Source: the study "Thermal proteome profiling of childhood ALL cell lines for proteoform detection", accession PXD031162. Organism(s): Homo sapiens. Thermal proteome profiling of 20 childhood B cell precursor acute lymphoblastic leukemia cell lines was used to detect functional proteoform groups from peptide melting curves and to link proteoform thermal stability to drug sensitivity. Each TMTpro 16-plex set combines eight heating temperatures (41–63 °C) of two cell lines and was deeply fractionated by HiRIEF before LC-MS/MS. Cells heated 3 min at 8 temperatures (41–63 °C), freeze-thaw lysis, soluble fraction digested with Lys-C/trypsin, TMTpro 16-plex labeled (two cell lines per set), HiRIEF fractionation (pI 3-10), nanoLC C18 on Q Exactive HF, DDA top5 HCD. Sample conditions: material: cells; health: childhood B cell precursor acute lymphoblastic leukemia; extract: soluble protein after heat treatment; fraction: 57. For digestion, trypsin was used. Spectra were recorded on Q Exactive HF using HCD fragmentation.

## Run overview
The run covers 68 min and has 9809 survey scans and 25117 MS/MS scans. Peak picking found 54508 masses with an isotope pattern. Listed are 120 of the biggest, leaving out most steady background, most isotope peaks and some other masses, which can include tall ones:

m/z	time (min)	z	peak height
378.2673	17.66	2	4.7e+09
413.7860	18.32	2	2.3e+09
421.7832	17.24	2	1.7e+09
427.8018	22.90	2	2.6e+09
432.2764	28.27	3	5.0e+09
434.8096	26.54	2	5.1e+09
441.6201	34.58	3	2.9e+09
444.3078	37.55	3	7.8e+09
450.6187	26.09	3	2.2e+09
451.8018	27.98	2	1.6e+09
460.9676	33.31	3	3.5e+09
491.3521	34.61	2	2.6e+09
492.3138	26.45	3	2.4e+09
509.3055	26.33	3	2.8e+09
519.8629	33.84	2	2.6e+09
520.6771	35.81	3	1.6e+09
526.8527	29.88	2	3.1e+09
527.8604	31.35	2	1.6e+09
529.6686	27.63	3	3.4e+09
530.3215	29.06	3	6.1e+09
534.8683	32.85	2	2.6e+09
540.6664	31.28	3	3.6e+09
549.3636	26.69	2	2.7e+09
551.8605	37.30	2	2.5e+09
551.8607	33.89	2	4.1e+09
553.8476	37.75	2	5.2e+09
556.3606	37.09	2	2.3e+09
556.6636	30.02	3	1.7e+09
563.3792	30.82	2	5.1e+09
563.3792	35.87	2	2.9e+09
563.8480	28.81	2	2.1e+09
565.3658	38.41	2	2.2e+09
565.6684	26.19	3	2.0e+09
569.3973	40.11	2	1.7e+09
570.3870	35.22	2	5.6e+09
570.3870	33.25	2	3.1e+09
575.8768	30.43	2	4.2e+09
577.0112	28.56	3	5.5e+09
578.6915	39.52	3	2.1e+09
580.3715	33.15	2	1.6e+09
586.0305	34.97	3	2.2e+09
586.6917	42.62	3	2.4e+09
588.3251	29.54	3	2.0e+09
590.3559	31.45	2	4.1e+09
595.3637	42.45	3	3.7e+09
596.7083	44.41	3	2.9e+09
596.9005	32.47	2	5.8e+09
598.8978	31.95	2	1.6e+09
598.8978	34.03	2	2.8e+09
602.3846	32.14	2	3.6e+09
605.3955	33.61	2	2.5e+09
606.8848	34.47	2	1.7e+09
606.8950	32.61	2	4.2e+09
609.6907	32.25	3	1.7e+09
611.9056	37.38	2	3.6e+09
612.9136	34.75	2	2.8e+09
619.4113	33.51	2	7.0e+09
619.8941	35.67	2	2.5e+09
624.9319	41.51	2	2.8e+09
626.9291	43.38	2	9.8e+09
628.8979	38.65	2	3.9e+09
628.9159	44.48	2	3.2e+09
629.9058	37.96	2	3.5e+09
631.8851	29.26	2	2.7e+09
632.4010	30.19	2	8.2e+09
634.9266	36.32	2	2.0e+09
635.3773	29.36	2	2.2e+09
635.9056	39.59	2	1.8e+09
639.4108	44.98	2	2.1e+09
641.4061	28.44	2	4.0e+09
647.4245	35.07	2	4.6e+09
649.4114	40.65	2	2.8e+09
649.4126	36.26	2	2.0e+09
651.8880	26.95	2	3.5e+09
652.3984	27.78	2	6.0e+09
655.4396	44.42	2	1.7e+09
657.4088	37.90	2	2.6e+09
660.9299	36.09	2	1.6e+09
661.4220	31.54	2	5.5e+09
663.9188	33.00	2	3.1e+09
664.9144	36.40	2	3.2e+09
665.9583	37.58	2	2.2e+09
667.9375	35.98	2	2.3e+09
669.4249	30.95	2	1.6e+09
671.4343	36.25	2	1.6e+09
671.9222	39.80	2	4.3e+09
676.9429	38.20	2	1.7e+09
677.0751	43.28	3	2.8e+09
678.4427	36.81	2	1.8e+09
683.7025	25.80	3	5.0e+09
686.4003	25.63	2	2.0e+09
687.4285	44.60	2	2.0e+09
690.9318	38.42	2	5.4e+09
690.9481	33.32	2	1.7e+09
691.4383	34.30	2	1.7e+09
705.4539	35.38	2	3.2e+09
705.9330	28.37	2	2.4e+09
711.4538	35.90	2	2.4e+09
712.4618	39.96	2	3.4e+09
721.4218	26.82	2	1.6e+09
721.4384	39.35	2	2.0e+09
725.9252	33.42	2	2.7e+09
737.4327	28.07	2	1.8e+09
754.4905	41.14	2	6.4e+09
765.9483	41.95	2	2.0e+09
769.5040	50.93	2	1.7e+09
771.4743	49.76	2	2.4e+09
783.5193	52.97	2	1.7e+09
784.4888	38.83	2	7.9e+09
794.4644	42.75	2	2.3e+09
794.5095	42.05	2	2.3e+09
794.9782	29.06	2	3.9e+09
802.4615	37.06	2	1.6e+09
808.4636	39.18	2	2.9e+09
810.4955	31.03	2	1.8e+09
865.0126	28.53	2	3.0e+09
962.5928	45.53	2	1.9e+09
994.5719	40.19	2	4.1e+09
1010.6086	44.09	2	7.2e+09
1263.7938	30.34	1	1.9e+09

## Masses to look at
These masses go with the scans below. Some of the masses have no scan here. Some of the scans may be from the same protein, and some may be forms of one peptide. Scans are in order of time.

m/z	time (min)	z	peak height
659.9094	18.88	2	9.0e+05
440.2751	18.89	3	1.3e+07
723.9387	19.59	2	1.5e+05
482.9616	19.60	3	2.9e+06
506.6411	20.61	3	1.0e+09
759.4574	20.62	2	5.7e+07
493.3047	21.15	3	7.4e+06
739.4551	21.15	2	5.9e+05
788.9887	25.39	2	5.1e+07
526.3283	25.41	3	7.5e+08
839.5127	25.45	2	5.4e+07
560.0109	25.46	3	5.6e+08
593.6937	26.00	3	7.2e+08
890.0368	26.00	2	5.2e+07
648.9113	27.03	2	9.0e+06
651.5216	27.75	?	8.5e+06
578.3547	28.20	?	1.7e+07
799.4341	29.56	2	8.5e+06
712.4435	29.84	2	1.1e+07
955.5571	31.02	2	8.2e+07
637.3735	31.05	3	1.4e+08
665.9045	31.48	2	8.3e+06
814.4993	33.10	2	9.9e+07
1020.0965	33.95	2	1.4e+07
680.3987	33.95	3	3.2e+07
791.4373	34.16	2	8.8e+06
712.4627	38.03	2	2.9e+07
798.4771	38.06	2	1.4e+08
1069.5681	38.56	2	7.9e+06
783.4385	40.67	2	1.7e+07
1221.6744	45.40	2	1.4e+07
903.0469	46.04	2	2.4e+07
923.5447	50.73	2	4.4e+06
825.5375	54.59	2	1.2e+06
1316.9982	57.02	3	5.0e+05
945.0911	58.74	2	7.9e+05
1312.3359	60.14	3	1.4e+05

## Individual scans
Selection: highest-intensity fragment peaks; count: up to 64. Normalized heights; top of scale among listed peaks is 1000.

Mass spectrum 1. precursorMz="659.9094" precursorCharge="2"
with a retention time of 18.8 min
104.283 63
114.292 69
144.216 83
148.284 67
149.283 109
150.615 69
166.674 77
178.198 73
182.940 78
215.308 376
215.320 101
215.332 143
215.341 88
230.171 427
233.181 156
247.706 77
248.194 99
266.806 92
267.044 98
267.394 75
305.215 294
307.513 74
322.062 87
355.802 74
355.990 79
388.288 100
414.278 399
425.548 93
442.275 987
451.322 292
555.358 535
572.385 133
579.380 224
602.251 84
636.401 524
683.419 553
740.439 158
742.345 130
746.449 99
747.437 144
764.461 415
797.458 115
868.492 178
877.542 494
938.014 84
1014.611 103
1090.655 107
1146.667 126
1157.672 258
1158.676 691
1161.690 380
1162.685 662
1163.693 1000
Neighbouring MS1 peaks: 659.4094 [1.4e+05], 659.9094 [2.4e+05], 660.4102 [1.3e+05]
Peak labels:
y1	451.322
y3	579.380
y4	636.401
y5	764.461
y6	877.542
b1	442.275
b2	555.358
b3	683.419
b4	740.439
b5	797.458
b6	868.492
y5-NH3	747.437
a1	414.278
tag ion	305.215
Peptide: [+304.2071]-HLQGGAK[+304.2071], probability 0.99

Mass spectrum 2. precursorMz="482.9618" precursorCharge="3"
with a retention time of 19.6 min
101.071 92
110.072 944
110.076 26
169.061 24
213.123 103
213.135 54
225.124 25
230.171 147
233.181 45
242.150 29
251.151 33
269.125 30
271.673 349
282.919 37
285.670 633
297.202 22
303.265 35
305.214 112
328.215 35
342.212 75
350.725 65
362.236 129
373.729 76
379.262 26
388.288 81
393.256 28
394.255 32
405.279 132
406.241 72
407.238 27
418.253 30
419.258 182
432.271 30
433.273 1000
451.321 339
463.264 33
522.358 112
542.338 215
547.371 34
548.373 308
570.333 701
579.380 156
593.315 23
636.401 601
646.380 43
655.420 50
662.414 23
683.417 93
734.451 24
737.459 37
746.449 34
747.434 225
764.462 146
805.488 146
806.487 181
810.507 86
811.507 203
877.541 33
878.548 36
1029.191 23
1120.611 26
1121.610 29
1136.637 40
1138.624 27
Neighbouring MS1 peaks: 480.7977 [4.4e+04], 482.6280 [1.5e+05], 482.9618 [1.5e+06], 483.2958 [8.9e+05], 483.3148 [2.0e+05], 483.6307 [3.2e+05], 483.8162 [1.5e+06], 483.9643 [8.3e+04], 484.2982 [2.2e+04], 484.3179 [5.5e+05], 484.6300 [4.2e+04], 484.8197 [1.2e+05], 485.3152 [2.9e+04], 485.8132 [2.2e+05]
Compared with scan 1, this peptide measures about 128.06 Da heavier. The peaks in common include that scan's y1, y3, y4, y5 and y6. Moved by the same mass: scan 1's b1 to 570.333 (b3 here), b2 to 683.417 (b4 here).
Peak labels:
y1	451.321
y2	522.358
y3	579.380
y4	636.401
y5	764.462
y6	877.541
b1	362.236
b2	433.273
b3	570.333
b3^2	285.670
b4	683.417
b4^2	342.212
b5^2	406.241
b7^2	463.264
y5-NH3	747.434
a2	405.279
a3	542.338
a4	655.420
internal LQ	242.150
internal HL	251.151
imm Q	101.071
imm H	110.072
tag ion	305.214
y6 isotope	878.548
Peptide: [+304.2071]-GAHLQGGAK[+304.2071], probability 0.99

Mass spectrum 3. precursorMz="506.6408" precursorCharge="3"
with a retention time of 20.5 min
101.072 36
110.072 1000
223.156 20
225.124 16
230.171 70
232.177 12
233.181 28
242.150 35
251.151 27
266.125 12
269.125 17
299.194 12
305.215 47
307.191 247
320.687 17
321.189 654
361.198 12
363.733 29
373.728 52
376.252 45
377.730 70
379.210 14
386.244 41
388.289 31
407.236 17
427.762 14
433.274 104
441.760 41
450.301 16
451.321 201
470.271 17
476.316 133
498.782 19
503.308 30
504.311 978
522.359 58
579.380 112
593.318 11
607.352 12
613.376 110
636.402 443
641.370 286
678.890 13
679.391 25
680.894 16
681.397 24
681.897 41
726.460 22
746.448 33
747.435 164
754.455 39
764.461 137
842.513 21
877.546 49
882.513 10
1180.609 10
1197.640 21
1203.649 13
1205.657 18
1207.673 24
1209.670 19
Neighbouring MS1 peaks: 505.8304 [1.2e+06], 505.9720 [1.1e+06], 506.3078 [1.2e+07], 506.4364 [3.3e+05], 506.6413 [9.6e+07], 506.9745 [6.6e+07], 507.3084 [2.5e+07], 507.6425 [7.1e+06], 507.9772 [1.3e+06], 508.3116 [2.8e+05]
Relative to scan 2, this peptide measures about 71.04 Da heavier. Shared peaks include scan 2's y1, y2, y3, y4, y5 and y6. Moved by the same mass, divided by the ion's charge: scan 2's b1 to 433.274 (b2 here), b2 to 504.311 (b3 here), b3 to 641.370 (b4 here), b3^2 to 321.189 (b4^2 here), b4 to 754.455 (b5 here).
Peak labels:
y1	451.321
y2	522.359
y3	579.380
y4	636.402
y5	764.461
y6	877.546
b1	376.252
b2	433.274
b3	504.311
b4	641.370
b4^2	321.189
b5	754.455
b5^2	377.730
b6	882.513
b6^2	441.760
b7^2	470.271
b8^2	498.782
y5-NH3	747.435
a3	476.316
a4	613.376
a5	726.460
internal HL-CO	223.156
internal LQ	242.150
internal HL	251.151
internal GAH	266.125
internal HLQ	379.210
imm Q	101.072
imm H	110.072
tag ion	305.215
Peptide: [+304.2071]-AGAHLQGGAK[+304.2071], probability 0.99

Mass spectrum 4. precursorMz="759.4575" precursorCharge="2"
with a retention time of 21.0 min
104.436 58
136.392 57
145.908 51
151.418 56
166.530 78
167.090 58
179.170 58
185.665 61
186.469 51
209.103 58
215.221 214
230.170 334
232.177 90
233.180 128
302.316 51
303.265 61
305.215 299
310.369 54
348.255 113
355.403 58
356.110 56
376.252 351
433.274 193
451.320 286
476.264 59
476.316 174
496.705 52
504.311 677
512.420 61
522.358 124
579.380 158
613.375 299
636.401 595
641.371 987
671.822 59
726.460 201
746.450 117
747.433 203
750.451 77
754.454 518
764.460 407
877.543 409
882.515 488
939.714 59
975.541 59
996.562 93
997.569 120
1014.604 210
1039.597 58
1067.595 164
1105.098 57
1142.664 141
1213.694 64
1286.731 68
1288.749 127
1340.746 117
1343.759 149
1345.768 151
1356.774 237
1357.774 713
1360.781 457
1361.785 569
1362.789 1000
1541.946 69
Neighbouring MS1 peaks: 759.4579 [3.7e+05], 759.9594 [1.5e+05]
Same neutral mass as scan 3, in a different charge state and at about the same time. The peaks in common include scan 3's b5, b6, y1, y2, y3, y4, y5 and y6.
Peak labels:
y1	451.320
y2	522.358
y3	579.380
y4	636.401
y5	764.460
y6	877.543
y7	1014.604
y9	1142.664
b1	376.252
b2	433.274
b3	504.311
b4	641.371
b5	754.454
b6	882.515
b8	996.562
b9	1067.595
y5-NH3	747.433
y7-NH3	997.569
a1	348.255
a3	476.316
a4	613.375
a5	726.460
a9	1039.597
prec-H2O^2	750.451
internal AH	209.103
tag ion	305.215
Peptide: [+304.2071]-AGAHLQGGAK[+304.2071], probability 0.99

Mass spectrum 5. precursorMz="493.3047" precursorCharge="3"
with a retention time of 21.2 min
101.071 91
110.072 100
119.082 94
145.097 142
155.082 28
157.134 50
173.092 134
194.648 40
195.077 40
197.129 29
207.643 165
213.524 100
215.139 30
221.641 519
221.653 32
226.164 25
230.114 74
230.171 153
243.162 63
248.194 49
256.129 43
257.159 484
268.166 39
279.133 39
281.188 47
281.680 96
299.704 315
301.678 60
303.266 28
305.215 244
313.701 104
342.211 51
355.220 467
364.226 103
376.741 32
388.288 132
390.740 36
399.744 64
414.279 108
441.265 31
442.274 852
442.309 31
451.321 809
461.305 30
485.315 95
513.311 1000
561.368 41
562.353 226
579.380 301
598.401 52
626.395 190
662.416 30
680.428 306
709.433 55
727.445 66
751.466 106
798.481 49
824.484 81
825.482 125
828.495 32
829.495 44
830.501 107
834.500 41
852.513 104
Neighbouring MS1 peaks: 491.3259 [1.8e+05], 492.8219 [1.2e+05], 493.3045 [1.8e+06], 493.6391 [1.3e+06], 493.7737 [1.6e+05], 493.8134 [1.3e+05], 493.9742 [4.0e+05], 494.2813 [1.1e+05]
Peak labels:
y1	451.321
y1^2	226.164
y2	579.380
y3	680.428
y4	751.466
y5	852.513
b1	442.274
b1^2	221.641
b2	513.311
b2^2	257.159
b3	626.395
b3^2	313.701
b4	727.445
b4^2	364.226
b5	798.481
b5^2	399.744
y2-H2O	561.368
y2-NH3	562.353
y2-NH3^2	281.680
y3-H2O	662.416
y5-H2O	834.500
b4-H2O	709.433
b4-H2O^2	355.220
b5-H2O^2	390.740
b6-H2O^2	441.265
a1	414.279
a2	485.315
a3	598.401
internal TA-CO	145.097
internal TA-H2O	155.082
internal TA	173.092
internal IT-H2O	197.129
internal IT	215.139
internal TQ	230.114
imm Q	101.071
imm H	110.072
tag ion	305.215
Peptide: [+304.2071]-HAITATQK[+304.2071], probability 0.99

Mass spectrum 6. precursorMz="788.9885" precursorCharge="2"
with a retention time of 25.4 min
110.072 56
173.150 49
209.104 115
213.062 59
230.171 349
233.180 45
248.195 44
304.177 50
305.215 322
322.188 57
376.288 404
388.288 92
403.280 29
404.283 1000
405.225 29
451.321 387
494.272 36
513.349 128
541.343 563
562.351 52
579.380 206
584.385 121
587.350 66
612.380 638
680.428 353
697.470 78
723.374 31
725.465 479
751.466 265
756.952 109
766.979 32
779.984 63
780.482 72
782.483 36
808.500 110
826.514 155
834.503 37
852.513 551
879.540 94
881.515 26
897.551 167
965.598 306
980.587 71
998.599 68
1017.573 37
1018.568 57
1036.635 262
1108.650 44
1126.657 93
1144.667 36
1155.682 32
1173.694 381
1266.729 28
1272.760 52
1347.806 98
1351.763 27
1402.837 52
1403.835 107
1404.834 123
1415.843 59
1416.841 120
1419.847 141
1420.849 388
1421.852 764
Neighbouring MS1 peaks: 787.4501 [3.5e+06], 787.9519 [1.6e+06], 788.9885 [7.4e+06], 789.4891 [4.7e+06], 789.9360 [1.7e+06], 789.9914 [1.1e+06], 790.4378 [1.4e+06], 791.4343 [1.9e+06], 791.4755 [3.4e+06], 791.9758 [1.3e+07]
Against scan 5, the neutral mass is about 99.07 Da heavier. The peaks in common include scan 5's y1, y2, y3, y4 and y5. Shifted by that mass: scan 5's b1 to 541.343 (b2 here), b2 to 612.380 (b3 here), b3 to 725.465 (b4 here), b4 to 826.514 (b5 here), b5 to 897.551 (b6 here).
Peak labels:
y1	451.321
y2	579.380
y3	680.428
y4	751.466
y5	852.513
y6	965.598
y7	1036.635
y8	1173.694
y8^2	587.350
b1	404.283
b2	541.343
b3	612.380
b4	725.465
b5	826.514
b6	897.551
b7	998.599
b8	1126.657
y2-NH3	562.351
y5-H2O	834.503
y8-H2O	1155.682
b5-H2O	808.500
b6-H2O	879.540
b7-H2O	980.587
b8-H2O	1108.650
a1	376.288
a2	513.349
a3	584.385
a4	697.470
prec-H2O^2	779.984
prec-NH3^2	780.482
internal HA	209.104
internal HAI	322.188
imm H	110.072
tag ion	305.215
Peptide: [+304.2071]-VHAITATQK[+304.2071], probability 0.99

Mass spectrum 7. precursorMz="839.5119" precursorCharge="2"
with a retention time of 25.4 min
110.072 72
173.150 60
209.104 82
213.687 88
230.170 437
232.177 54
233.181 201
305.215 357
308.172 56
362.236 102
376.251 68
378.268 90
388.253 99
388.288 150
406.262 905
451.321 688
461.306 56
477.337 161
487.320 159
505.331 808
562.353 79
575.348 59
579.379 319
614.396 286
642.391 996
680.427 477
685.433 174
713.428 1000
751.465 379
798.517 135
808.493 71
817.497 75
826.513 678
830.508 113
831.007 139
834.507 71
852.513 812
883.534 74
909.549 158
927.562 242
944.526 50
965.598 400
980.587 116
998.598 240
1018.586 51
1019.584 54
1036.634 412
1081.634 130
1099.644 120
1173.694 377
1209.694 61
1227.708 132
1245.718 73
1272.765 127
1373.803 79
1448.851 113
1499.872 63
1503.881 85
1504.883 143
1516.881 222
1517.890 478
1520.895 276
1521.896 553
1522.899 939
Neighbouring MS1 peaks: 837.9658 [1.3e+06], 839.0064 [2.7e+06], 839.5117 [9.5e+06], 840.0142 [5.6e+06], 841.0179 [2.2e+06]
Compared with scan 6, this peptide measures about 101.05 Da heavier. The peaks in common include that scan's y1, y2, y3, y4, y5, y6, y7 and y8. Shifted by that mass: that scan's b1 to 505.331 (b2 here), b2 to 642.391 (b3 here), b3 to 713.428 (b4 here), b4 to 826.513 (b5 here), b5 to 927.562 (b6 here).
Peak labels:
y1	451.321
y2	579.379
y3	680.427
y4	751.465
y5	852.513
y6	965.598
y7	1036.634
y8	1173.694
y9	1272.765
b1	406.262
b2	505.331
b3	642.391
b4	713.428
b5	826.513
b6	927.562
b7	998.598
b8	1099.644
b9	1227.708
y2-NH3	562.353
y5-H2O	834.507
b2-H2O	487.320
b6-H2O	909.549
b7-H2O	980.587
b8-H2O	1081.634
b9-H2O	1209.694
a1	378.268
a2	477.337
a3	614.396
a4	685.433
a5	798.517
prec-H2O^2	830.508
prec-NH3^2	831.007
internal HA	209.104
internal VHA	308.172
imm H	110.072
tag ion	305.215
Peptide: [+304.2071]-TVHAITATQK[+304.2071], probability 0.99

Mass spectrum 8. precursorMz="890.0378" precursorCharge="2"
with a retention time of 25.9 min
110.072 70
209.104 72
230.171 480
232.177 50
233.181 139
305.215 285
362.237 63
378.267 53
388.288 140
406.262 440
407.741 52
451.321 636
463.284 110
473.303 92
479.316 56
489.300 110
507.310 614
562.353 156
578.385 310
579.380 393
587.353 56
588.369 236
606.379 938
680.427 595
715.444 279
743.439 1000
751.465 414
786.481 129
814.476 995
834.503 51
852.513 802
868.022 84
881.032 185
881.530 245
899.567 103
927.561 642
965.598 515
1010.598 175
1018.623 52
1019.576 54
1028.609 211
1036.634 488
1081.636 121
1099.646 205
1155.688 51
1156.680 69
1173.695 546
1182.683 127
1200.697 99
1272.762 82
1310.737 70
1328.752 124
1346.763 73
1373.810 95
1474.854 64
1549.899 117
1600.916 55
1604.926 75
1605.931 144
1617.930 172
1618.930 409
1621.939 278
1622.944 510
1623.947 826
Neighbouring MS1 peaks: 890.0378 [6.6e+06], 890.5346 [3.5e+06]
Compared with scan 7, the neutral mass is about 101.05 Da heavier. Recurring here: scan 7's y2, y3, y4, y5, y6, y7, y8 and y9. Shifted by that mass: that scan's b2 to 606.379 (b3 here), b3 to 743.439 (b4 here), b4 to 814.476 (b5 here), b5 to 927.561 (b6 here), b6 to 1028.609 (b7 here).
Peak labels:
y1	451.321
y2	579.380
y3	680.427
y4	751.465
y5	852.513
y6	965.598
y7	1036.634
y8	1173.695
y8^2	587.353
y9	1272.762
y10	1373.810
b1	406.262
b2	507.310
b3	606.379
b4	743.439
b5	814.476
b5^2	407.741
b6	927.561
b7	1028.609
b8	1099.646
b9	1200.697
b10	1328.752
y2-NH3	562.353
y5-H2O	834.503
y7-H2O	1018.623
y8-H2O	1155.688
b2-H2O	489.300
b3-H2O	588.369
b7-H2O	1010.598
b8-H2O	1081.636
b9-H2O	1182.683
b10-H2O	1310.737
a1	378.267
a2	479.316
a3	578.385
a4	715.444
a5	786.481
a6	899.567
prec-H2O^2	881.032
prec-NH3^2	881.530
internal HA	209.104
imm H	110.072
tag ion	305.215
Peptide: [+304.2071]-TTVHAITATQK[+304.2071], probability 0.99

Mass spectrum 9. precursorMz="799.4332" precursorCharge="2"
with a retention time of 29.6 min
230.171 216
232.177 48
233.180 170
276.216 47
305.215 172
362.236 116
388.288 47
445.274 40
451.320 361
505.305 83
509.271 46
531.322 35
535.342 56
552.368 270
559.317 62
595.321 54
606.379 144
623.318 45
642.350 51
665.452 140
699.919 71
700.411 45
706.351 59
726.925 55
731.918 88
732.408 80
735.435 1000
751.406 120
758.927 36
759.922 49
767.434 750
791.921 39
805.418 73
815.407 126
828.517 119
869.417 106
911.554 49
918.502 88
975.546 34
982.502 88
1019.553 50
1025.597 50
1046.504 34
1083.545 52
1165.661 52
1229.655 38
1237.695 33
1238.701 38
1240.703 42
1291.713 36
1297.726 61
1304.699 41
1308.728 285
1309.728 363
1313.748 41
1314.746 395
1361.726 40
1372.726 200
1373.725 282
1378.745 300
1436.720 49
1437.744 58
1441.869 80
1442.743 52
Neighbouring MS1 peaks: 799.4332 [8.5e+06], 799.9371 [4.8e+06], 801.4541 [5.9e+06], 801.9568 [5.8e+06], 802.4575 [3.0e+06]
Peak labels:
y1	451.320
y2	552.368
y3	665.452
y4	828.517
y5	975.546
b1	362.236
b2	509.271
b3	623.318
b6	1046.504
y2-NH3	535.342
y5-CH4SO	911.554
y6-CH4SO	1025.597
b2-CH4SO	445.274
b3-CH4SO	559.317
b4-CH4SO	706.351
b5-CH4SO	869.417
b6-CH4SO	982.502
b7-CH4SO	1083.545
a3	595.321
prec-CH4SO^2	767.434
tag ion	305.215
Peptide: [+304.2071]-GM[+15.9949]NM[+15.9949]YLTK[+304.2071], probability 0.99

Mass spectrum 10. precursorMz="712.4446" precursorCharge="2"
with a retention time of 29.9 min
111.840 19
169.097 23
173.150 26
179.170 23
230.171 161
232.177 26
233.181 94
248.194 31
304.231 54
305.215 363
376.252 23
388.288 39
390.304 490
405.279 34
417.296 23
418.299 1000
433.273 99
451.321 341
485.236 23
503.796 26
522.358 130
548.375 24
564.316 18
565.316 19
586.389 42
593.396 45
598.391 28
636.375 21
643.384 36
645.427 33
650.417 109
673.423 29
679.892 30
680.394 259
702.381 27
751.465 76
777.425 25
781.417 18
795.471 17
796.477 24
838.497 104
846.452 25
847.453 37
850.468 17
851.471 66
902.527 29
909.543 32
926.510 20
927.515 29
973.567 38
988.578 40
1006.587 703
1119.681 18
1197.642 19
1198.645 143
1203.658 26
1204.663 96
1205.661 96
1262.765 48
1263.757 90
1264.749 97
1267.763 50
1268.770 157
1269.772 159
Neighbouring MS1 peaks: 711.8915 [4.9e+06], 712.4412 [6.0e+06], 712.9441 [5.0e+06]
Peak labels:
y1	451.321
y2	522.358
y3	593.396
y4	650.417
y5	751.465
y6	838.497
y8	1006.587
y8^2	503.796
b1	418.299
b3	586.389
b4	673.423
b7	902.527
b8	973.567
y8-H2O	988.578
a1	390.304
a4	645.427
internal PA	169.097
internal PASTGA	485.236
tag ion	305.215
Peptide: [+304.2071]-IPASTGAAK[+304.2071], probability 0.99

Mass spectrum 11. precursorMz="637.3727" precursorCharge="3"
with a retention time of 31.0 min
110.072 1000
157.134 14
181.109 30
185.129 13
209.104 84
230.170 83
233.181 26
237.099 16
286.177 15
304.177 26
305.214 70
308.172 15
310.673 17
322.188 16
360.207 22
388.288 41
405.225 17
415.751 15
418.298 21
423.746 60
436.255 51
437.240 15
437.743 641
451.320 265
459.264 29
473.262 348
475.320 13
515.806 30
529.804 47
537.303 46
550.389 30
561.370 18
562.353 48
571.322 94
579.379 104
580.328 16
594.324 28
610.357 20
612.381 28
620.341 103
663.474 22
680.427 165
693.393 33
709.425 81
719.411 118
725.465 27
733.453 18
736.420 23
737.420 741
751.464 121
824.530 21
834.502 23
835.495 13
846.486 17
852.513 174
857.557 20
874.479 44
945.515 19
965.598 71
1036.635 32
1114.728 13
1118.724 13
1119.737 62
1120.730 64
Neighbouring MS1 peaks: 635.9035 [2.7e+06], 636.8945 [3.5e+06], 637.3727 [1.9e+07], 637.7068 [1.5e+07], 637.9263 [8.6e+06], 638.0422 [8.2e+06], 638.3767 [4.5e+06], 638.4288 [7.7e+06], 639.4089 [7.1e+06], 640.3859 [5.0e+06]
Compared with scan 8, this peptide measures about 131.04 Da heavier. The peaks in common include scan 8's y1, y2, y3, y4, y5, y6 and y7. Moved by the same mass, divided by the ion's charge: scan 8's b1 to 537.303 (b2 here), b3 to 737.420 (b4 here), b4 to 874.479 (b5 here), b5 to 945.515 (b6 here), b5^2 to 473.262 (b6^2 here).
Peak labels:
y1	451.320
y2	579.379
y3	680.427
y4	751.464
y5	852.513
y6	965.598
y7	1036.635
b1	436.255
b2	537.303
b4	737.420
b5	874.479
b5^2	437.743
b6	945.515
b6^2	473.262
b7^2	529.804
b8^2	580.328
y2-H2O	561.370
y2-NH3	562.353
y4-H2O	733.453
y5-H2O	834.502
b3-H2O	620.341
b4-H2O	719.411
b8-H2O^2	571.322
a3	610.357
a4	709.425
a5	846.486
internal AI-CO	157.134
internal HA-CO	181.109
internal AI	185.129
internal HA	209.104
internal AIT	286.177
internal VHA	308.172
internal HAI	322.188
imm H	110.072
tag ion	305.214
Peptide: [+304.2071]-MTTVHAITATQK[+304.2071], probability 0.99

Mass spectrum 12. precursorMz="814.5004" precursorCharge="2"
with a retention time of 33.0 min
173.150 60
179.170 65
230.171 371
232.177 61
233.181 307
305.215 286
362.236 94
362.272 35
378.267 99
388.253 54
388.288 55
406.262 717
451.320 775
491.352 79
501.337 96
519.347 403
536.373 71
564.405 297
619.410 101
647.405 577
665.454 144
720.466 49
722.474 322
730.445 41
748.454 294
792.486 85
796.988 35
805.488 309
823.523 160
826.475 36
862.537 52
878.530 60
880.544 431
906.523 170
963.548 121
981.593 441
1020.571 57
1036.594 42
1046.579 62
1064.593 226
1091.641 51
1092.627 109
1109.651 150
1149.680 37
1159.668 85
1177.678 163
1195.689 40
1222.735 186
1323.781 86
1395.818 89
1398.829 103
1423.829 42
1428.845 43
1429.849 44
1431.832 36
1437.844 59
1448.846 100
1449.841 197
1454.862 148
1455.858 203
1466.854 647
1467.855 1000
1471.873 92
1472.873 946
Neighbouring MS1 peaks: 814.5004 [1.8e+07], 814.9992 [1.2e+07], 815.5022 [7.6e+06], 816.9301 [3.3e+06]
Peak labels:
y1	451.320
y2	564.405
y3	665.454
y4	722.474
y5	823.523
y6	880.544
y7	981.593
y8	1109.651
y9	1222.735
b1	406.262
b2	519.347
b3	647.405
b4	748.454
b6	906.523
b7	963.548
b8	1064.593
b9	1177.678
y6-H2O	862.537
y8-H2O	1091.641
y8-NH3	1092.627
b2-H2O	501.337
b4-H2O	730.445
b8-H2O	1046.579
b9-H2O	1159.668
a1	378.267
a2	491.352
a3	619.410
a6	878.530
a8	1036.594
a9	1149.680
tag ion	305.215
Peptide: [+304.2071]-TLQTGTGTLK[+304.2071], probability 0.99

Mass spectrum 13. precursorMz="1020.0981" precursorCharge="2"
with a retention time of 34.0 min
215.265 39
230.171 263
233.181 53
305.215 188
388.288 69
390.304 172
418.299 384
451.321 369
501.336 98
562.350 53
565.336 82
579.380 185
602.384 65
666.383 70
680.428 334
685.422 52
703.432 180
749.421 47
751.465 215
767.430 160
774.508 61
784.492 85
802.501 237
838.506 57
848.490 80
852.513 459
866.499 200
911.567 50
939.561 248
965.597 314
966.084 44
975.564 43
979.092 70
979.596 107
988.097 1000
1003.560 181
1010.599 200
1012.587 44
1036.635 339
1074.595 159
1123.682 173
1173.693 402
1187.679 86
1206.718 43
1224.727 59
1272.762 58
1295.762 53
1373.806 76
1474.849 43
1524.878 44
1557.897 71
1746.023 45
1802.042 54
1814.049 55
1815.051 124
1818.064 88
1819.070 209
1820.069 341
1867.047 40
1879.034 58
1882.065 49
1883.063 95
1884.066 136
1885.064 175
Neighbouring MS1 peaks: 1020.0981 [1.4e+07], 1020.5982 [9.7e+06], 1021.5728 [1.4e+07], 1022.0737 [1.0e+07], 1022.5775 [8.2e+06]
Compared with scan 11, the neutral mass is about 129.09 Da heavier. The peaks in common include scan 11's y1, y2, y3, y4, y5, y6 and y7. Shifted by that mass: scan 11's b1 to 565.336 (b2 here), b2 to 666.383 (b3 here), b4 to 866.499 (b5 here), b5 to 1003.560 (b6 here), b6 to 1074.595 (b7 here).
Peak labels:
y1	451.321
y2	579.380
y3	680.428
y4	751.465
y5	852.513
y6	965.597
y7	1036.635
y8	1173.693
y9	1272.762
y10	1373.806
y11	1474.849
b1	418.299
b2	565.336
b3	666.383
b4	767.430
b5	866.499
b6	1003.560
b7	1074.595
b8	1187.679
y2-NH3	562.350
y12-CH4SO	1557.897
b2-CH4SO	501.336
b3-CH4SO	602.384
b4-CH4SO	703.432
b4-H2O	749.421
b5-CH4SO	802.501
b5-H2O	848.490
b6-CH4SO	939.561
b7-CH4SO	1010.599
b8-CH4SO	1123.682
b9-CH4SO	1224.727
b10-CH4SO	1295.762
b12-CH4SO	1524.878
a1	390.304
a5	838.506
a6	975.564
prec-CH4SO^2	988.097
tag ion	305.215
Peptide: [+304.2071]-LM[+15.9949]TTVHAITATQK[+304.2071], probability 0.99

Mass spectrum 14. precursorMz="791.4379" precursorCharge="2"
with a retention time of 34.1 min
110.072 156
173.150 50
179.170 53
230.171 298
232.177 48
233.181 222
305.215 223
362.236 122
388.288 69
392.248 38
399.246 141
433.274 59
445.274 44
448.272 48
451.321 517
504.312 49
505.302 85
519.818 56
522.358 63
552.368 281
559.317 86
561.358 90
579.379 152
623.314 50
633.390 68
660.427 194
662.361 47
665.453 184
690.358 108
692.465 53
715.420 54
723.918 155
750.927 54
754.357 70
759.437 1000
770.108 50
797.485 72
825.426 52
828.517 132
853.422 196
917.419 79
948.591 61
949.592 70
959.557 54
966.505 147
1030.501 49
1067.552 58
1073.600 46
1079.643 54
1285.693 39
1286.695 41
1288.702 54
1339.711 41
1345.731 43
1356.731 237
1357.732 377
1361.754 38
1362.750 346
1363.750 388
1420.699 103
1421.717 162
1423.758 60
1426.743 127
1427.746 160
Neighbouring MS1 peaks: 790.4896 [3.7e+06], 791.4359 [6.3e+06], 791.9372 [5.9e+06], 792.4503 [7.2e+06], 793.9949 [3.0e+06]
Relative to scan 9, the neutral mass is about 15.99 Da lighter. Recurring here: that scan's b1, b3, y1, y2, y3 and y4. Moved by the same mass: scan 9's b6 to 1030.501, y5 to 959.557.
Peak labels:
y1	451.321
y2	552.368
y3	665.453
y4	828.517
y5	959.557
y6	1073.600
b1	362.236
b3	623.314
b4	754.357
b5	917.419
b6	1030.501
b2-CH4SO	445.274
b3-CH4SO	559.317
b4-CH4SO	690.358
b5-CH4SO	853.422
b6-CH4SO	966.505
b7-CH4SO	1067.552
prec-CH4SO^2	759.437
tag ion	305.215
Peptide: [+304.2071]-GM[+15.9949]NMYLTK[+304.2071], probability 0.99

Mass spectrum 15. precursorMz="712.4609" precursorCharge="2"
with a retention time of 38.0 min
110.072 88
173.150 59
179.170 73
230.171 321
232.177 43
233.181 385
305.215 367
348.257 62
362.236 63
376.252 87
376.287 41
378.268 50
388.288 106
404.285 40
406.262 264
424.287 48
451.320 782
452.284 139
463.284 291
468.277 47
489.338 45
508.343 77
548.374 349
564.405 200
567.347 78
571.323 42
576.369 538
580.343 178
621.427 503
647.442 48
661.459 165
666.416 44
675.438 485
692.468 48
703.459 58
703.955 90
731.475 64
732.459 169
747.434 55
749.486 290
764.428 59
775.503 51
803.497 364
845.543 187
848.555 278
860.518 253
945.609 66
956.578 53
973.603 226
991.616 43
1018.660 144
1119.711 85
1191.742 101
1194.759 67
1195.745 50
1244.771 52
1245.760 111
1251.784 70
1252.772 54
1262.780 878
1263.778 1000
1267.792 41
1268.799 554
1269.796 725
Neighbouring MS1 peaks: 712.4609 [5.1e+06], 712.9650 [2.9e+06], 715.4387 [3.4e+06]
Peak labels:
y1	451.320
y2	564.405
y3	621.427
y4	749.486
y5	848.555
y7	1018.660
b1	406.262
b2	463.284
b3	576.369
b4	675.438
b5	803.497
b6	860.518
b7	973.603
y4-H2O	731.475
y4-NH3	732.459
b7-NH3	956.578
a1	378.268
a3	548.374
a4	647.442
a5	775.503
a7	945.609
prec-H2O^2	703.459
prec-NH3^2	703.955
tag ion	305.215
Peptide: [+304.2071]-TGIVQGLK[+304.2071], probability 0.99

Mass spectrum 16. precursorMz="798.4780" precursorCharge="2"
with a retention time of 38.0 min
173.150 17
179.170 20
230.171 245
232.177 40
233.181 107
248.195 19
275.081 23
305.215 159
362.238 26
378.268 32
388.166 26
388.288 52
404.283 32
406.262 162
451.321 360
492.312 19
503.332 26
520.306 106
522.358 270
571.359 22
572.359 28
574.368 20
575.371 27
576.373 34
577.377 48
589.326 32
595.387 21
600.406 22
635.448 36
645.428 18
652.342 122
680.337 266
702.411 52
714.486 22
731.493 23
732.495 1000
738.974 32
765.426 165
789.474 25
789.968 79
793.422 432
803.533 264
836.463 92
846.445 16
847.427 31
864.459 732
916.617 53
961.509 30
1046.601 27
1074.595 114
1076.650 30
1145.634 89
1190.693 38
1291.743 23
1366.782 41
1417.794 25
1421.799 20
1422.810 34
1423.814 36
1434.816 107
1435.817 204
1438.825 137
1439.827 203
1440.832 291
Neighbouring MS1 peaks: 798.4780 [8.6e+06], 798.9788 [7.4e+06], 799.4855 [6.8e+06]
Peak labels:
y1	451.321
y2	522.358
y3	635.448
y4	732.495
y5	803.533
y6	916.617
y7	1076.650
y8	1190.693
b1	406.262
b2	520.306
b3	680.337
b4	793.422
b5	864.459
b6	961.509
b7	1074.595
b8	1145.634
y4-H2O	714.486
b5-H2O	846.445
b5-NH3	847.427
a1	378.268
a2	492.312
a3	652.342
a4	765.426
a5	836.463
a7	1046.601
prec-H2O^2	789.474
prec-NH3^2	789.968
internal NC[+57.0215]	275.081
internal NC[+57.0215]L	388.166
tag ion	305.215
Peptide: [+304.2071]-TNC[+57.0215]LAPLAK[+304.2071], probability 0.99

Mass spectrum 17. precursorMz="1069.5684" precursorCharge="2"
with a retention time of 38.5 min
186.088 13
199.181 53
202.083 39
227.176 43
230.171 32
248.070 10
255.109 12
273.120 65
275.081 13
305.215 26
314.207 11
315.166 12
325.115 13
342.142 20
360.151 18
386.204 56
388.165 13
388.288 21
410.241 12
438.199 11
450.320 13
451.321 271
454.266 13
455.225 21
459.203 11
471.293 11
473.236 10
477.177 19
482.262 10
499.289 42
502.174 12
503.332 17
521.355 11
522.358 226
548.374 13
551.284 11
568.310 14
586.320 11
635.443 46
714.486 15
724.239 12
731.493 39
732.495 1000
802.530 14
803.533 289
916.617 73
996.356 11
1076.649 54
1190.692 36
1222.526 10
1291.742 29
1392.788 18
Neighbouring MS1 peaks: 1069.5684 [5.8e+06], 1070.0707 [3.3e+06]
Compared with scan 16, the neutral mass is about 542.18 Da heavier. Shared peaks include scan 16's y1, y2, y3, y4, y5, y6, y7 and y8. Shifted by that mass: scan 16's b3 to 1222.526 (b11 here).
Peak labels:
y1	451.321
y2	522.358
y3	635.443
y4	732.495
y5	803.533
y6	916.617
y7	1076.649
y8	1190.692
y9	1291.742
y10	1392.788
b2	227.176
b3	314.207
b5	499.289
b6	586.320
b11	1222.526
y4-H2O	714.486
b4-H2O	410.241
b5-NH3	482.262
b6-H2O	568.310
a2	199.181
a5	471.293
internal NA	186.088
internal SN	202.083
internal SC[+57.0215]	248.070
internal SNA-H2O	255.109
internal SNA	273.120
internal NC[+57.0215]	275.081
internal ISN	315.166
internal SNAS	360.151
internal ISNA	386.204
internal NC[+57.0215]L	388.165
internal NC[+57.0215]LA	459.203
internal C[+57.0215]TTN	477.177
tag ion	305.215
Peptide: IISNASC[+57.0215]TTNC[+57.0215]LAPLAK[+304.2071], probability 0.99

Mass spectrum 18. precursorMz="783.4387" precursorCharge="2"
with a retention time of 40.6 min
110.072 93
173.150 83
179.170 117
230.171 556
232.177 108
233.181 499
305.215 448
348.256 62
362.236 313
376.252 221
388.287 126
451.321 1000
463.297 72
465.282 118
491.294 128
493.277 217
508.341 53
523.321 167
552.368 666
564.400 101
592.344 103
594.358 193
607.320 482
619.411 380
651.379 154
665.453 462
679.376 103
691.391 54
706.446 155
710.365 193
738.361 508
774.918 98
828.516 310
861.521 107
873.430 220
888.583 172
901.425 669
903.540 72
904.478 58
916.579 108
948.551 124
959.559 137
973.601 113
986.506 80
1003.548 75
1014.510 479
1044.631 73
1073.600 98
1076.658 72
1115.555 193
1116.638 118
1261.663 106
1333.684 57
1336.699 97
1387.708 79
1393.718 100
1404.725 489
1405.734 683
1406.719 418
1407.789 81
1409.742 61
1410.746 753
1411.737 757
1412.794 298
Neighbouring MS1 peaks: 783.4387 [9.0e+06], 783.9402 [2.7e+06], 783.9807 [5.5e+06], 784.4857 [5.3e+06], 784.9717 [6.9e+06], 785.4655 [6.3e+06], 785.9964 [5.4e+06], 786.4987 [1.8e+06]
Compared with scan 14, this peptide measures about 16.00 Da lighter. Shared peaks include that scan's b1, y1, y2, y3, y4, y5 and y6. Moved by the same mass: scan 14's b3 to 607.320, b4 to 738.361, b5 to 901.425, b6 to 1014.510.
Peak labels:
y1	451.321
y2	552.368
y3	665.453
y4	828.516
y5	959.559
y6	1073.600
b1	362.236
b2	493.277
b3	607.320
b4	738.361
b5	901.425
b6	1014.510
b7	1115.555
a2	465.282
a4	710.365
a5	873.430
prec-NH3^2	774.918
tag ion	305.215
Peptide: [+304.2071]-GMNMYLTK[+304.2071], probability 0.99

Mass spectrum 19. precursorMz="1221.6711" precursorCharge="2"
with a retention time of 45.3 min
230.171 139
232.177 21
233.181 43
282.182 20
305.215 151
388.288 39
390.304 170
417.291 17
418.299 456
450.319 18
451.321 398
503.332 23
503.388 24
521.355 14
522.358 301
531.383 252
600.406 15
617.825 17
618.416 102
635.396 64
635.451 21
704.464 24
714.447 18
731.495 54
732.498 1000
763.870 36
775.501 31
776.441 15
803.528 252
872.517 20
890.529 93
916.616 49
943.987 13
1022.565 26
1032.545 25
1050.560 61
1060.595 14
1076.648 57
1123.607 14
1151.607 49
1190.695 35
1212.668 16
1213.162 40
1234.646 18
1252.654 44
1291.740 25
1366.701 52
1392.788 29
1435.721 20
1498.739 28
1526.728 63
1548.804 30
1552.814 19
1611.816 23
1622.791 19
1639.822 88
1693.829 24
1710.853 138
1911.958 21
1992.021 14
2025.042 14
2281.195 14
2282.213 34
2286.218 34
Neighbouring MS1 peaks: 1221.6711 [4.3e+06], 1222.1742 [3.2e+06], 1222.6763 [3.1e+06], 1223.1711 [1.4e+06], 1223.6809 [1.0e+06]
Compared with scan 17, the neutral mass is about 304.21 Da heavier. Shared peaks include that scan's y2, y4, y5, y6, y7, y8, y9 and y10. Shifted by that mass: that scan's b2 to 531.383, b3 to 618.416, b6 to 890.529, b11 to 1526.728.
Peak labels:
y1	451.321
y2	522.358
y4	732.498
y5	803.528
y6	916.616
y7	1076.648
y8	1190.695
y9	1291.740
y10	1392.788
y11	1552.814
y15	1911.958
y16	2025.042
b1	418.299
b2	531.383
b3	618.416
b6	890.529
b7	1050.560
b8	1151.607
b9	1252.654
b10	1366.701
b11	1526.728
b12	1639.822
b13	1710.853
b16	1992.021
b3-H2O	600.406
b4-H2O	714.447
b6-H2O	872.517
b7-H2O	1032.545
b9-H2O	1234.646
b12-NH3	1622.791
b13-NH3	1693.829
a1	390.304
a2	503.388
a7	1022.565
a8	1123.607
a11	1498.739
a12	1611.816
prec-H2O^2	1212.668
prec-NH3^2	1213.162
internal LAP	282.182
tag ion	305.215
Peptide: [+304.2071]-IISNASC[+57.0215]TTNC[+57.0215]LAPLAK[+304.2071], probability 0.99

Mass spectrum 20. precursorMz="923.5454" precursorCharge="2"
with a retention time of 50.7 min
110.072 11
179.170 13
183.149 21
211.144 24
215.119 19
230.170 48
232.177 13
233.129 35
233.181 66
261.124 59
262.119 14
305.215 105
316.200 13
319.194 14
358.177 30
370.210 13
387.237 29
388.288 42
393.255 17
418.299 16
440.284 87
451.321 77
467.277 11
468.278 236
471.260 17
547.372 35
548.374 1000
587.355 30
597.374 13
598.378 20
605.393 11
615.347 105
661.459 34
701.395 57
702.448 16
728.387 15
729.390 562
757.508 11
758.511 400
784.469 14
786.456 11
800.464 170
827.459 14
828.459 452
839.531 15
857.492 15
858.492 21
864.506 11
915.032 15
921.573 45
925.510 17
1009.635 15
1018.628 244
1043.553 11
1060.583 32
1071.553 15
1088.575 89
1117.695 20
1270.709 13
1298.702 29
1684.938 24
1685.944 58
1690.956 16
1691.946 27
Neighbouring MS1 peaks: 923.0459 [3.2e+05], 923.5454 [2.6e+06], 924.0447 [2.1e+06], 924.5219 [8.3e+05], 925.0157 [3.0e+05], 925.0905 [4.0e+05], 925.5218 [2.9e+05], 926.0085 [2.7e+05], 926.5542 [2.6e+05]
Peak labels:
y1	451.321
y2	548.374
y3	661.459
y4	758.511
y5	921.573
y6	1018.628
y7	1117.695
b1	468.278
b2	615.347
b3	729.390
b4	828.459
b5	925.510
b6	1088.575
b8	1298.702
b6-NH3	1071.553
a1	440.284
a2	587.355
a3	701.395
a4	800.464
a6	1060.583
a8	1270.709
prec-NH3^2	915.032
internal PL-CO	183.149
internal PL	211.144
internal PY-CO	233.129
internal PY	261.124
internal FN	262.119
internal PYP	358.177
internal PYPL	471.260
tag ion	305.215
Peptide: [+304.2071]-YFNVPYPLPK[+304.2071], probability 0.99

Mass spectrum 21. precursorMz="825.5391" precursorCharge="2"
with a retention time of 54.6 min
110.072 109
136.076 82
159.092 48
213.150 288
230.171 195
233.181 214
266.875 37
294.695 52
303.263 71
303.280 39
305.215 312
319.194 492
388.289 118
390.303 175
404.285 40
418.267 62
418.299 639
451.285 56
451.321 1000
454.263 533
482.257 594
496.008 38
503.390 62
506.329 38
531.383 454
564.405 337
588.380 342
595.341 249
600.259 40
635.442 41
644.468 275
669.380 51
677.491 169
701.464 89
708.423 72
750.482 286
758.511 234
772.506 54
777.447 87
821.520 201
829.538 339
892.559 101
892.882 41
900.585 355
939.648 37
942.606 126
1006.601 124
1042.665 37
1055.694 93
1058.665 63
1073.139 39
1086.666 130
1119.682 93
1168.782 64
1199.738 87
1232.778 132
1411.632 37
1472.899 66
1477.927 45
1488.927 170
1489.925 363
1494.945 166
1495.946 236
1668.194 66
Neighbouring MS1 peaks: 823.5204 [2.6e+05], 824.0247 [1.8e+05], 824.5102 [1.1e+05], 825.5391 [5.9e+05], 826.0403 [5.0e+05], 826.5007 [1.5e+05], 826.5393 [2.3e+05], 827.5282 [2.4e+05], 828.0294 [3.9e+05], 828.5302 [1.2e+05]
Peak labels:
y1	451.321
y2	564.405
y3	750.482
y4	821.520
y5	892.559
y6	1006.601
y7	1119.682
y8	1232.778
b1	418.299
b2	531.383
b3	644.468
b4	758.511
b6	900.585
b7	1086.666
b8	1199.738
a1	390.303
a2	503.390
a7	1058.665
imm W	159.092
tag ion	305.215
Peptide: [+304.2071]-ILLNAAWLK[+304.2071], probability 0.99

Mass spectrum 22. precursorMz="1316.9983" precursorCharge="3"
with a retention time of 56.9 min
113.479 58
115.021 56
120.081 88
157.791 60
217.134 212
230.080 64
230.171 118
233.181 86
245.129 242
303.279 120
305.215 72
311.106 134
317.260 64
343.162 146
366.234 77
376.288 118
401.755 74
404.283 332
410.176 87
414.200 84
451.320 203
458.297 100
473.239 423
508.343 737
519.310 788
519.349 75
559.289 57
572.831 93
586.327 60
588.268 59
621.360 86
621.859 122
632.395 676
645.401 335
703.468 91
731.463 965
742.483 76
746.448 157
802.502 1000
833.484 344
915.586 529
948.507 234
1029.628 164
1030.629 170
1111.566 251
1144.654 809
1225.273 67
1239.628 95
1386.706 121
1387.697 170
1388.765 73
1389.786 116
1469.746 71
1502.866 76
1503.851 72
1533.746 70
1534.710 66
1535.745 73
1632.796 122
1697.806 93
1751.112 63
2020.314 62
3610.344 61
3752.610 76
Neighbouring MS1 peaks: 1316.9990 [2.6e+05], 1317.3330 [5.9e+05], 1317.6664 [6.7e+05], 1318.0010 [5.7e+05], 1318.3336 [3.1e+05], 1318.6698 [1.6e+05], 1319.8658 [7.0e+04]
Peak labels:
y1	451.320
y2	508.343
y3	645.401
y4	746.448
y5	833.484
y6	948.507
y7	1111.566
y8	1239.628
y9	1386.706
y10	1533.746
b1	404.283
b2	519.310
b3	632.395
b4	731.463
b5	802.502
b6	915.586
b7	1029.628
b8	1144.654
b10	1388.765
y11-CH4SO	1632.796
a1	376.288
a4	703.468
internal PF-CO	217.134
internal PF	245.129
internal YM[+15.9949]	311.106
internal IND	343.162
internal YM[+15.9949]V	410.176
internal AIND	414.200
internal DPFI	473.239
internal PFIDL	586.327
imm F	120.081
tag ion	305.215
b7 isotope	1030.629
Peptide: [+304.2071]-VDIVAINDPFIDLNYM[+15.9949]VYM[+15.9949]FQYDSTHGK[+304.2071], probability 0.99

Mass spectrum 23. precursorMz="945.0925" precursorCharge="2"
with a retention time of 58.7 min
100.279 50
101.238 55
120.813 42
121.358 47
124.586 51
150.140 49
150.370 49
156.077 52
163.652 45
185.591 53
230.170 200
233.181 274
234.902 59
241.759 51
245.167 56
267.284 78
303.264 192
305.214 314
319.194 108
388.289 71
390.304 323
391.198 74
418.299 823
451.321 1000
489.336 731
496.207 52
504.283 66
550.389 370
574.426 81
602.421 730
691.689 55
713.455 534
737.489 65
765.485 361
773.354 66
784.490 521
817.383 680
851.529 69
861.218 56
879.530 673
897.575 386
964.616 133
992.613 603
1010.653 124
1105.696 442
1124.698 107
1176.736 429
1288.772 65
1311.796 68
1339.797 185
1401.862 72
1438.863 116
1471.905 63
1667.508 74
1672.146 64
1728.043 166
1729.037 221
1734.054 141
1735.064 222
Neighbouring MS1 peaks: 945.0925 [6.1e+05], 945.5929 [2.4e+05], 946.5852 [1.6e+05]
Peak labels:
y1	451.321
y2	550.389
y3	713.455
y4	784.490
y5	897.575
y6	1010.653
y7	1124.698
b1	418.299
b2	489.336
b3	602.421
b4	765.485
b5	879.530
b6	992.613
b7	1105.696
b8	1176.736
b9	1339.797
b10	1438.863
a1	390.304
a3	574.426
a4	737.489
a5	851.529
a6	964.616
a9	1311.796
internal LYN	391.198
internal LYNL	504.283
tag ion	305.214
Peptide: [+304.2071]-LALYNLLAYVK[+304.2071], probability 0.99

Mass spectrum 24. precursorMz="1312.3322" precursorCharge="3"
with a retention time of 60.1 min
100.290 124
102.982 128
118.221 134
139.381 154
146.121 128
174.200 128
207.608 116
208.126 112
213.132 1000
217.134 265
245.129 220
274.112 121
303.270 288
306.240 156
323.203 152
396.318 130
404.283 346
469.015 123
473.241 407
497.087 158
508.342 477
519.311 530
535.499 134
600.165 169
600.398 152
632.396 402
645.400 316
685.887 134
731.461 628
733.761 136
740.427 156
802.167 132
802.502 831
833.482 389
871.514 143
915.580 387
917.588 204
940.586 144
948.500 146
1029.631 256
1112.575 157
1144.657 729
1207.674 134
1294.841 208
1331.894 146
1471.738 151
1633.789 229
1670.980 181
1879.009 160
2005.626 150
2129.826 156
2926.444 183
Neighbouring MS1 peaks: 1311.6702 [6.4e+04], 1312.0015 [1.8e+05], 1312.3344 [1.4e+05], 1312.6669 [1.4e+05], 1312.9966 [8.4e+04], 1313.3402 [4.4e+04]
Peak labels:
y2	508.342
y3	645.400
y3^2	323.203
y5	833.482
y6	948.500
b1	404.283
b2	519.311
b3	632.396
b4	731.461
b5	802.502
b6	915.580
b7	1029.631
b8	1144.657
internal PF-CO	217.134
internal PF	245.129
internal DPFI	473.241
Peptide: [+304.2071]-VDIVAINDPFIDLNYMVYM[+15.9949]FQYDSTHGK[+304.2071] picked at isotope +2, probability 0.50; or [+304.2071]-VDIVAINDPFIDLNYM[+15.9949]VYMFQYDSTHGK[+304.2071] picked at isotope +2, probability 0.35; or other, probability 0.15
The fragments leave the site open.

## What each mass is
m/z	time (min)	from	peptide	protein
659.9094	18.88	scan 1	[+304.2071]-HLQGGAK[+304.2071]	GAPDH
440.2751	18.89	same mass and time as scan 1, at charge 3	[+304.2071]-HLQGGAK[+304.2071]	GAPDH
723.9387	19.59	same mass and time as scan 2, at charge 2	[+304.2071]-GAHLQGGAK[+304.2071]	GAPDH
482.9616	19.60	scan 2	[+304.2071]-GAHLQGGAK[+304.2071]	GAPDH
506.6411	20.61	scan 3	[+304.2071]-AGAHLQGGAK[+304.2071]	GAPDH
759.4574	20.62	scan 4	[+304.2071]-AGAHLQGGAK[+304.2071]	GAPDH
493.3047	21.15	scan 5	[+304.2071]-HAITATQK[+304.2071]	GAPDH
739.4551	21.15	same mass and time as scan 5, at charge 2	[+304.2071]-HAITATQK[+304.2071]	GAPDH
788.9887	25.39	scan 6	[+304.2071]-VHAITATQK[+304.2071]	GAPDH
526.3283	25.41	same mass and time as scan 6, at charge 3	[+304.2071]-VHAITATQK[+304.2071]	GAPDH
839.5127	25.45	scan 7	[+304.2071]-TVHAITATQK[+304.2071]	GAPDH
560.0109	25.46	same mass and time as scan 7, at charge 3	[+304.2071]-TVHAITATQK[+304.2071]	GAPDH
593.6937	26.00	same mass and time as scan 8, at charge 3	[+304.2071]-TTVHAITATQK[+304.2071]	GAPDH
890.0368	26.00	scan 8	[+304.2071]-TTVHAITATQK[+304.2071]	GAPDH
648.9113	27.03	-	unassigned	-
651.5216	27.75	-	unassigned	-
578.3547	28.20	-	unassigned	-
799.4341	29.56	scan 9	[+304.2071]-GM[+15.9949]NM[+15.9949]YLTK[+304.2071]	NPEPPS (or a close relative)
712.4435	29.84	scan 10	[+304.2071]-IPASTGAAK[+304.2071]	GAPDH (or a close relative)
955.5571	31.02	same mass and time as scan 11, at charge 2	[+304.2071]-MTTVHAITATQK[+304.2071]	GAPDH
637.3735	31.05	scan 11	[+304.2071]-MTTVHAITATQK[+304.2071]	GAPDH
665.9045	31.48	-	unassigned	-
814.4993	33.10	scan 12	[+304.2071]-TLQTGTGTLK[+304.2071]	NPEPPS (or a close relative)
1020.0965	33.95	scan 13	[+304.2071]-LM[+15.9949]TTVHAITATQK[+304.2071]	GAPDH
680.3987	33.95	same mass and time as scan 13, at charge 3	[+304.2071]-LM[+15.9949]TTVHAITATQK[+304.2071]	GAPDH
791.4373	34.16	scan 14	[+304.2071]-GM[+15.9949]NMYLTK[+304.2071]	NPEPPS (or a close relative)
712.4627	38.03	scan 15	[+304.2071]-TGIVQGLK[+304.2071]	KPNB1
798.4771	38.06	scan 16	[+304.2071]-TNC[+57.0215]LAPLAK[+304.2071]	GAPDH (or a close relative)
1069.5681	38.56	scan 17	IISNASC[+57.0215]TTNC[+57.0215]LAPLAK[+304.2071]	GAPDH
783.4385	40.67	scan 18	[+304.2071]-GMNMYLTK[+304.2071]	NPEPPS (or a close relative)
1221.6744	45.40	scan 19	[+304.2071]-IISNASC[+57.0215]TTNC[+57.0215]LAPLAK[+304.2071]	GAPDH
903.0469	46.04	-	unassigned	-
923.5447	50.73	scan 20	[+304.2071]-YFNVPYPLPK[+304.2071]	NPEPPS (or a close relative)
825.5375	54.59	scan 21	[+304.2071]-ILLNAAWLK[+304.2071]	NPEPPS
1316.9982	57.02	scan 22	[+304.2071]-VDIVAINDPFIDLNYM[+15.9949]VYM[+15.9949]FQYDSTHGK[+304.2071]	GAPDH
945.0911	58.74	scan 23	[+304.2071]-LALYNLLAYVK[+304.2071]	IFIT5
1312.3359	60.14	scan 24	[+304.2071]-VDIVAINDPFIDLNYMVYM[+15.9949]FQYDSTHGK[+304.2071] picked at isotope +2 (site uncertain)	GAPDH

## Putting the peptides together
- Scans 1, 2, 3, 4, 5, 6, 7, 8, 10, 11, 13, 16, 17, 19, 22 and 24: 13 peptides of Glyceraldehyde-3-phosphate dehydrogenase (GAPDH, P04406). These scans cover residues 28-55, 108-117, 146-162, 174-186 and 207-215 of its 335 residues. 2 of the peptides could also come from a close relative.
- Scans 9, 12, 14, 18, 20 and 21: 4 peptides of Puromycin-sensitive aminopeptidase (NPEPPS, P55786). These scans cover residues 136-145, 295-304, 460-467 and 891-899 of its 919 residues. 3 of the peptides could also come from a close relative.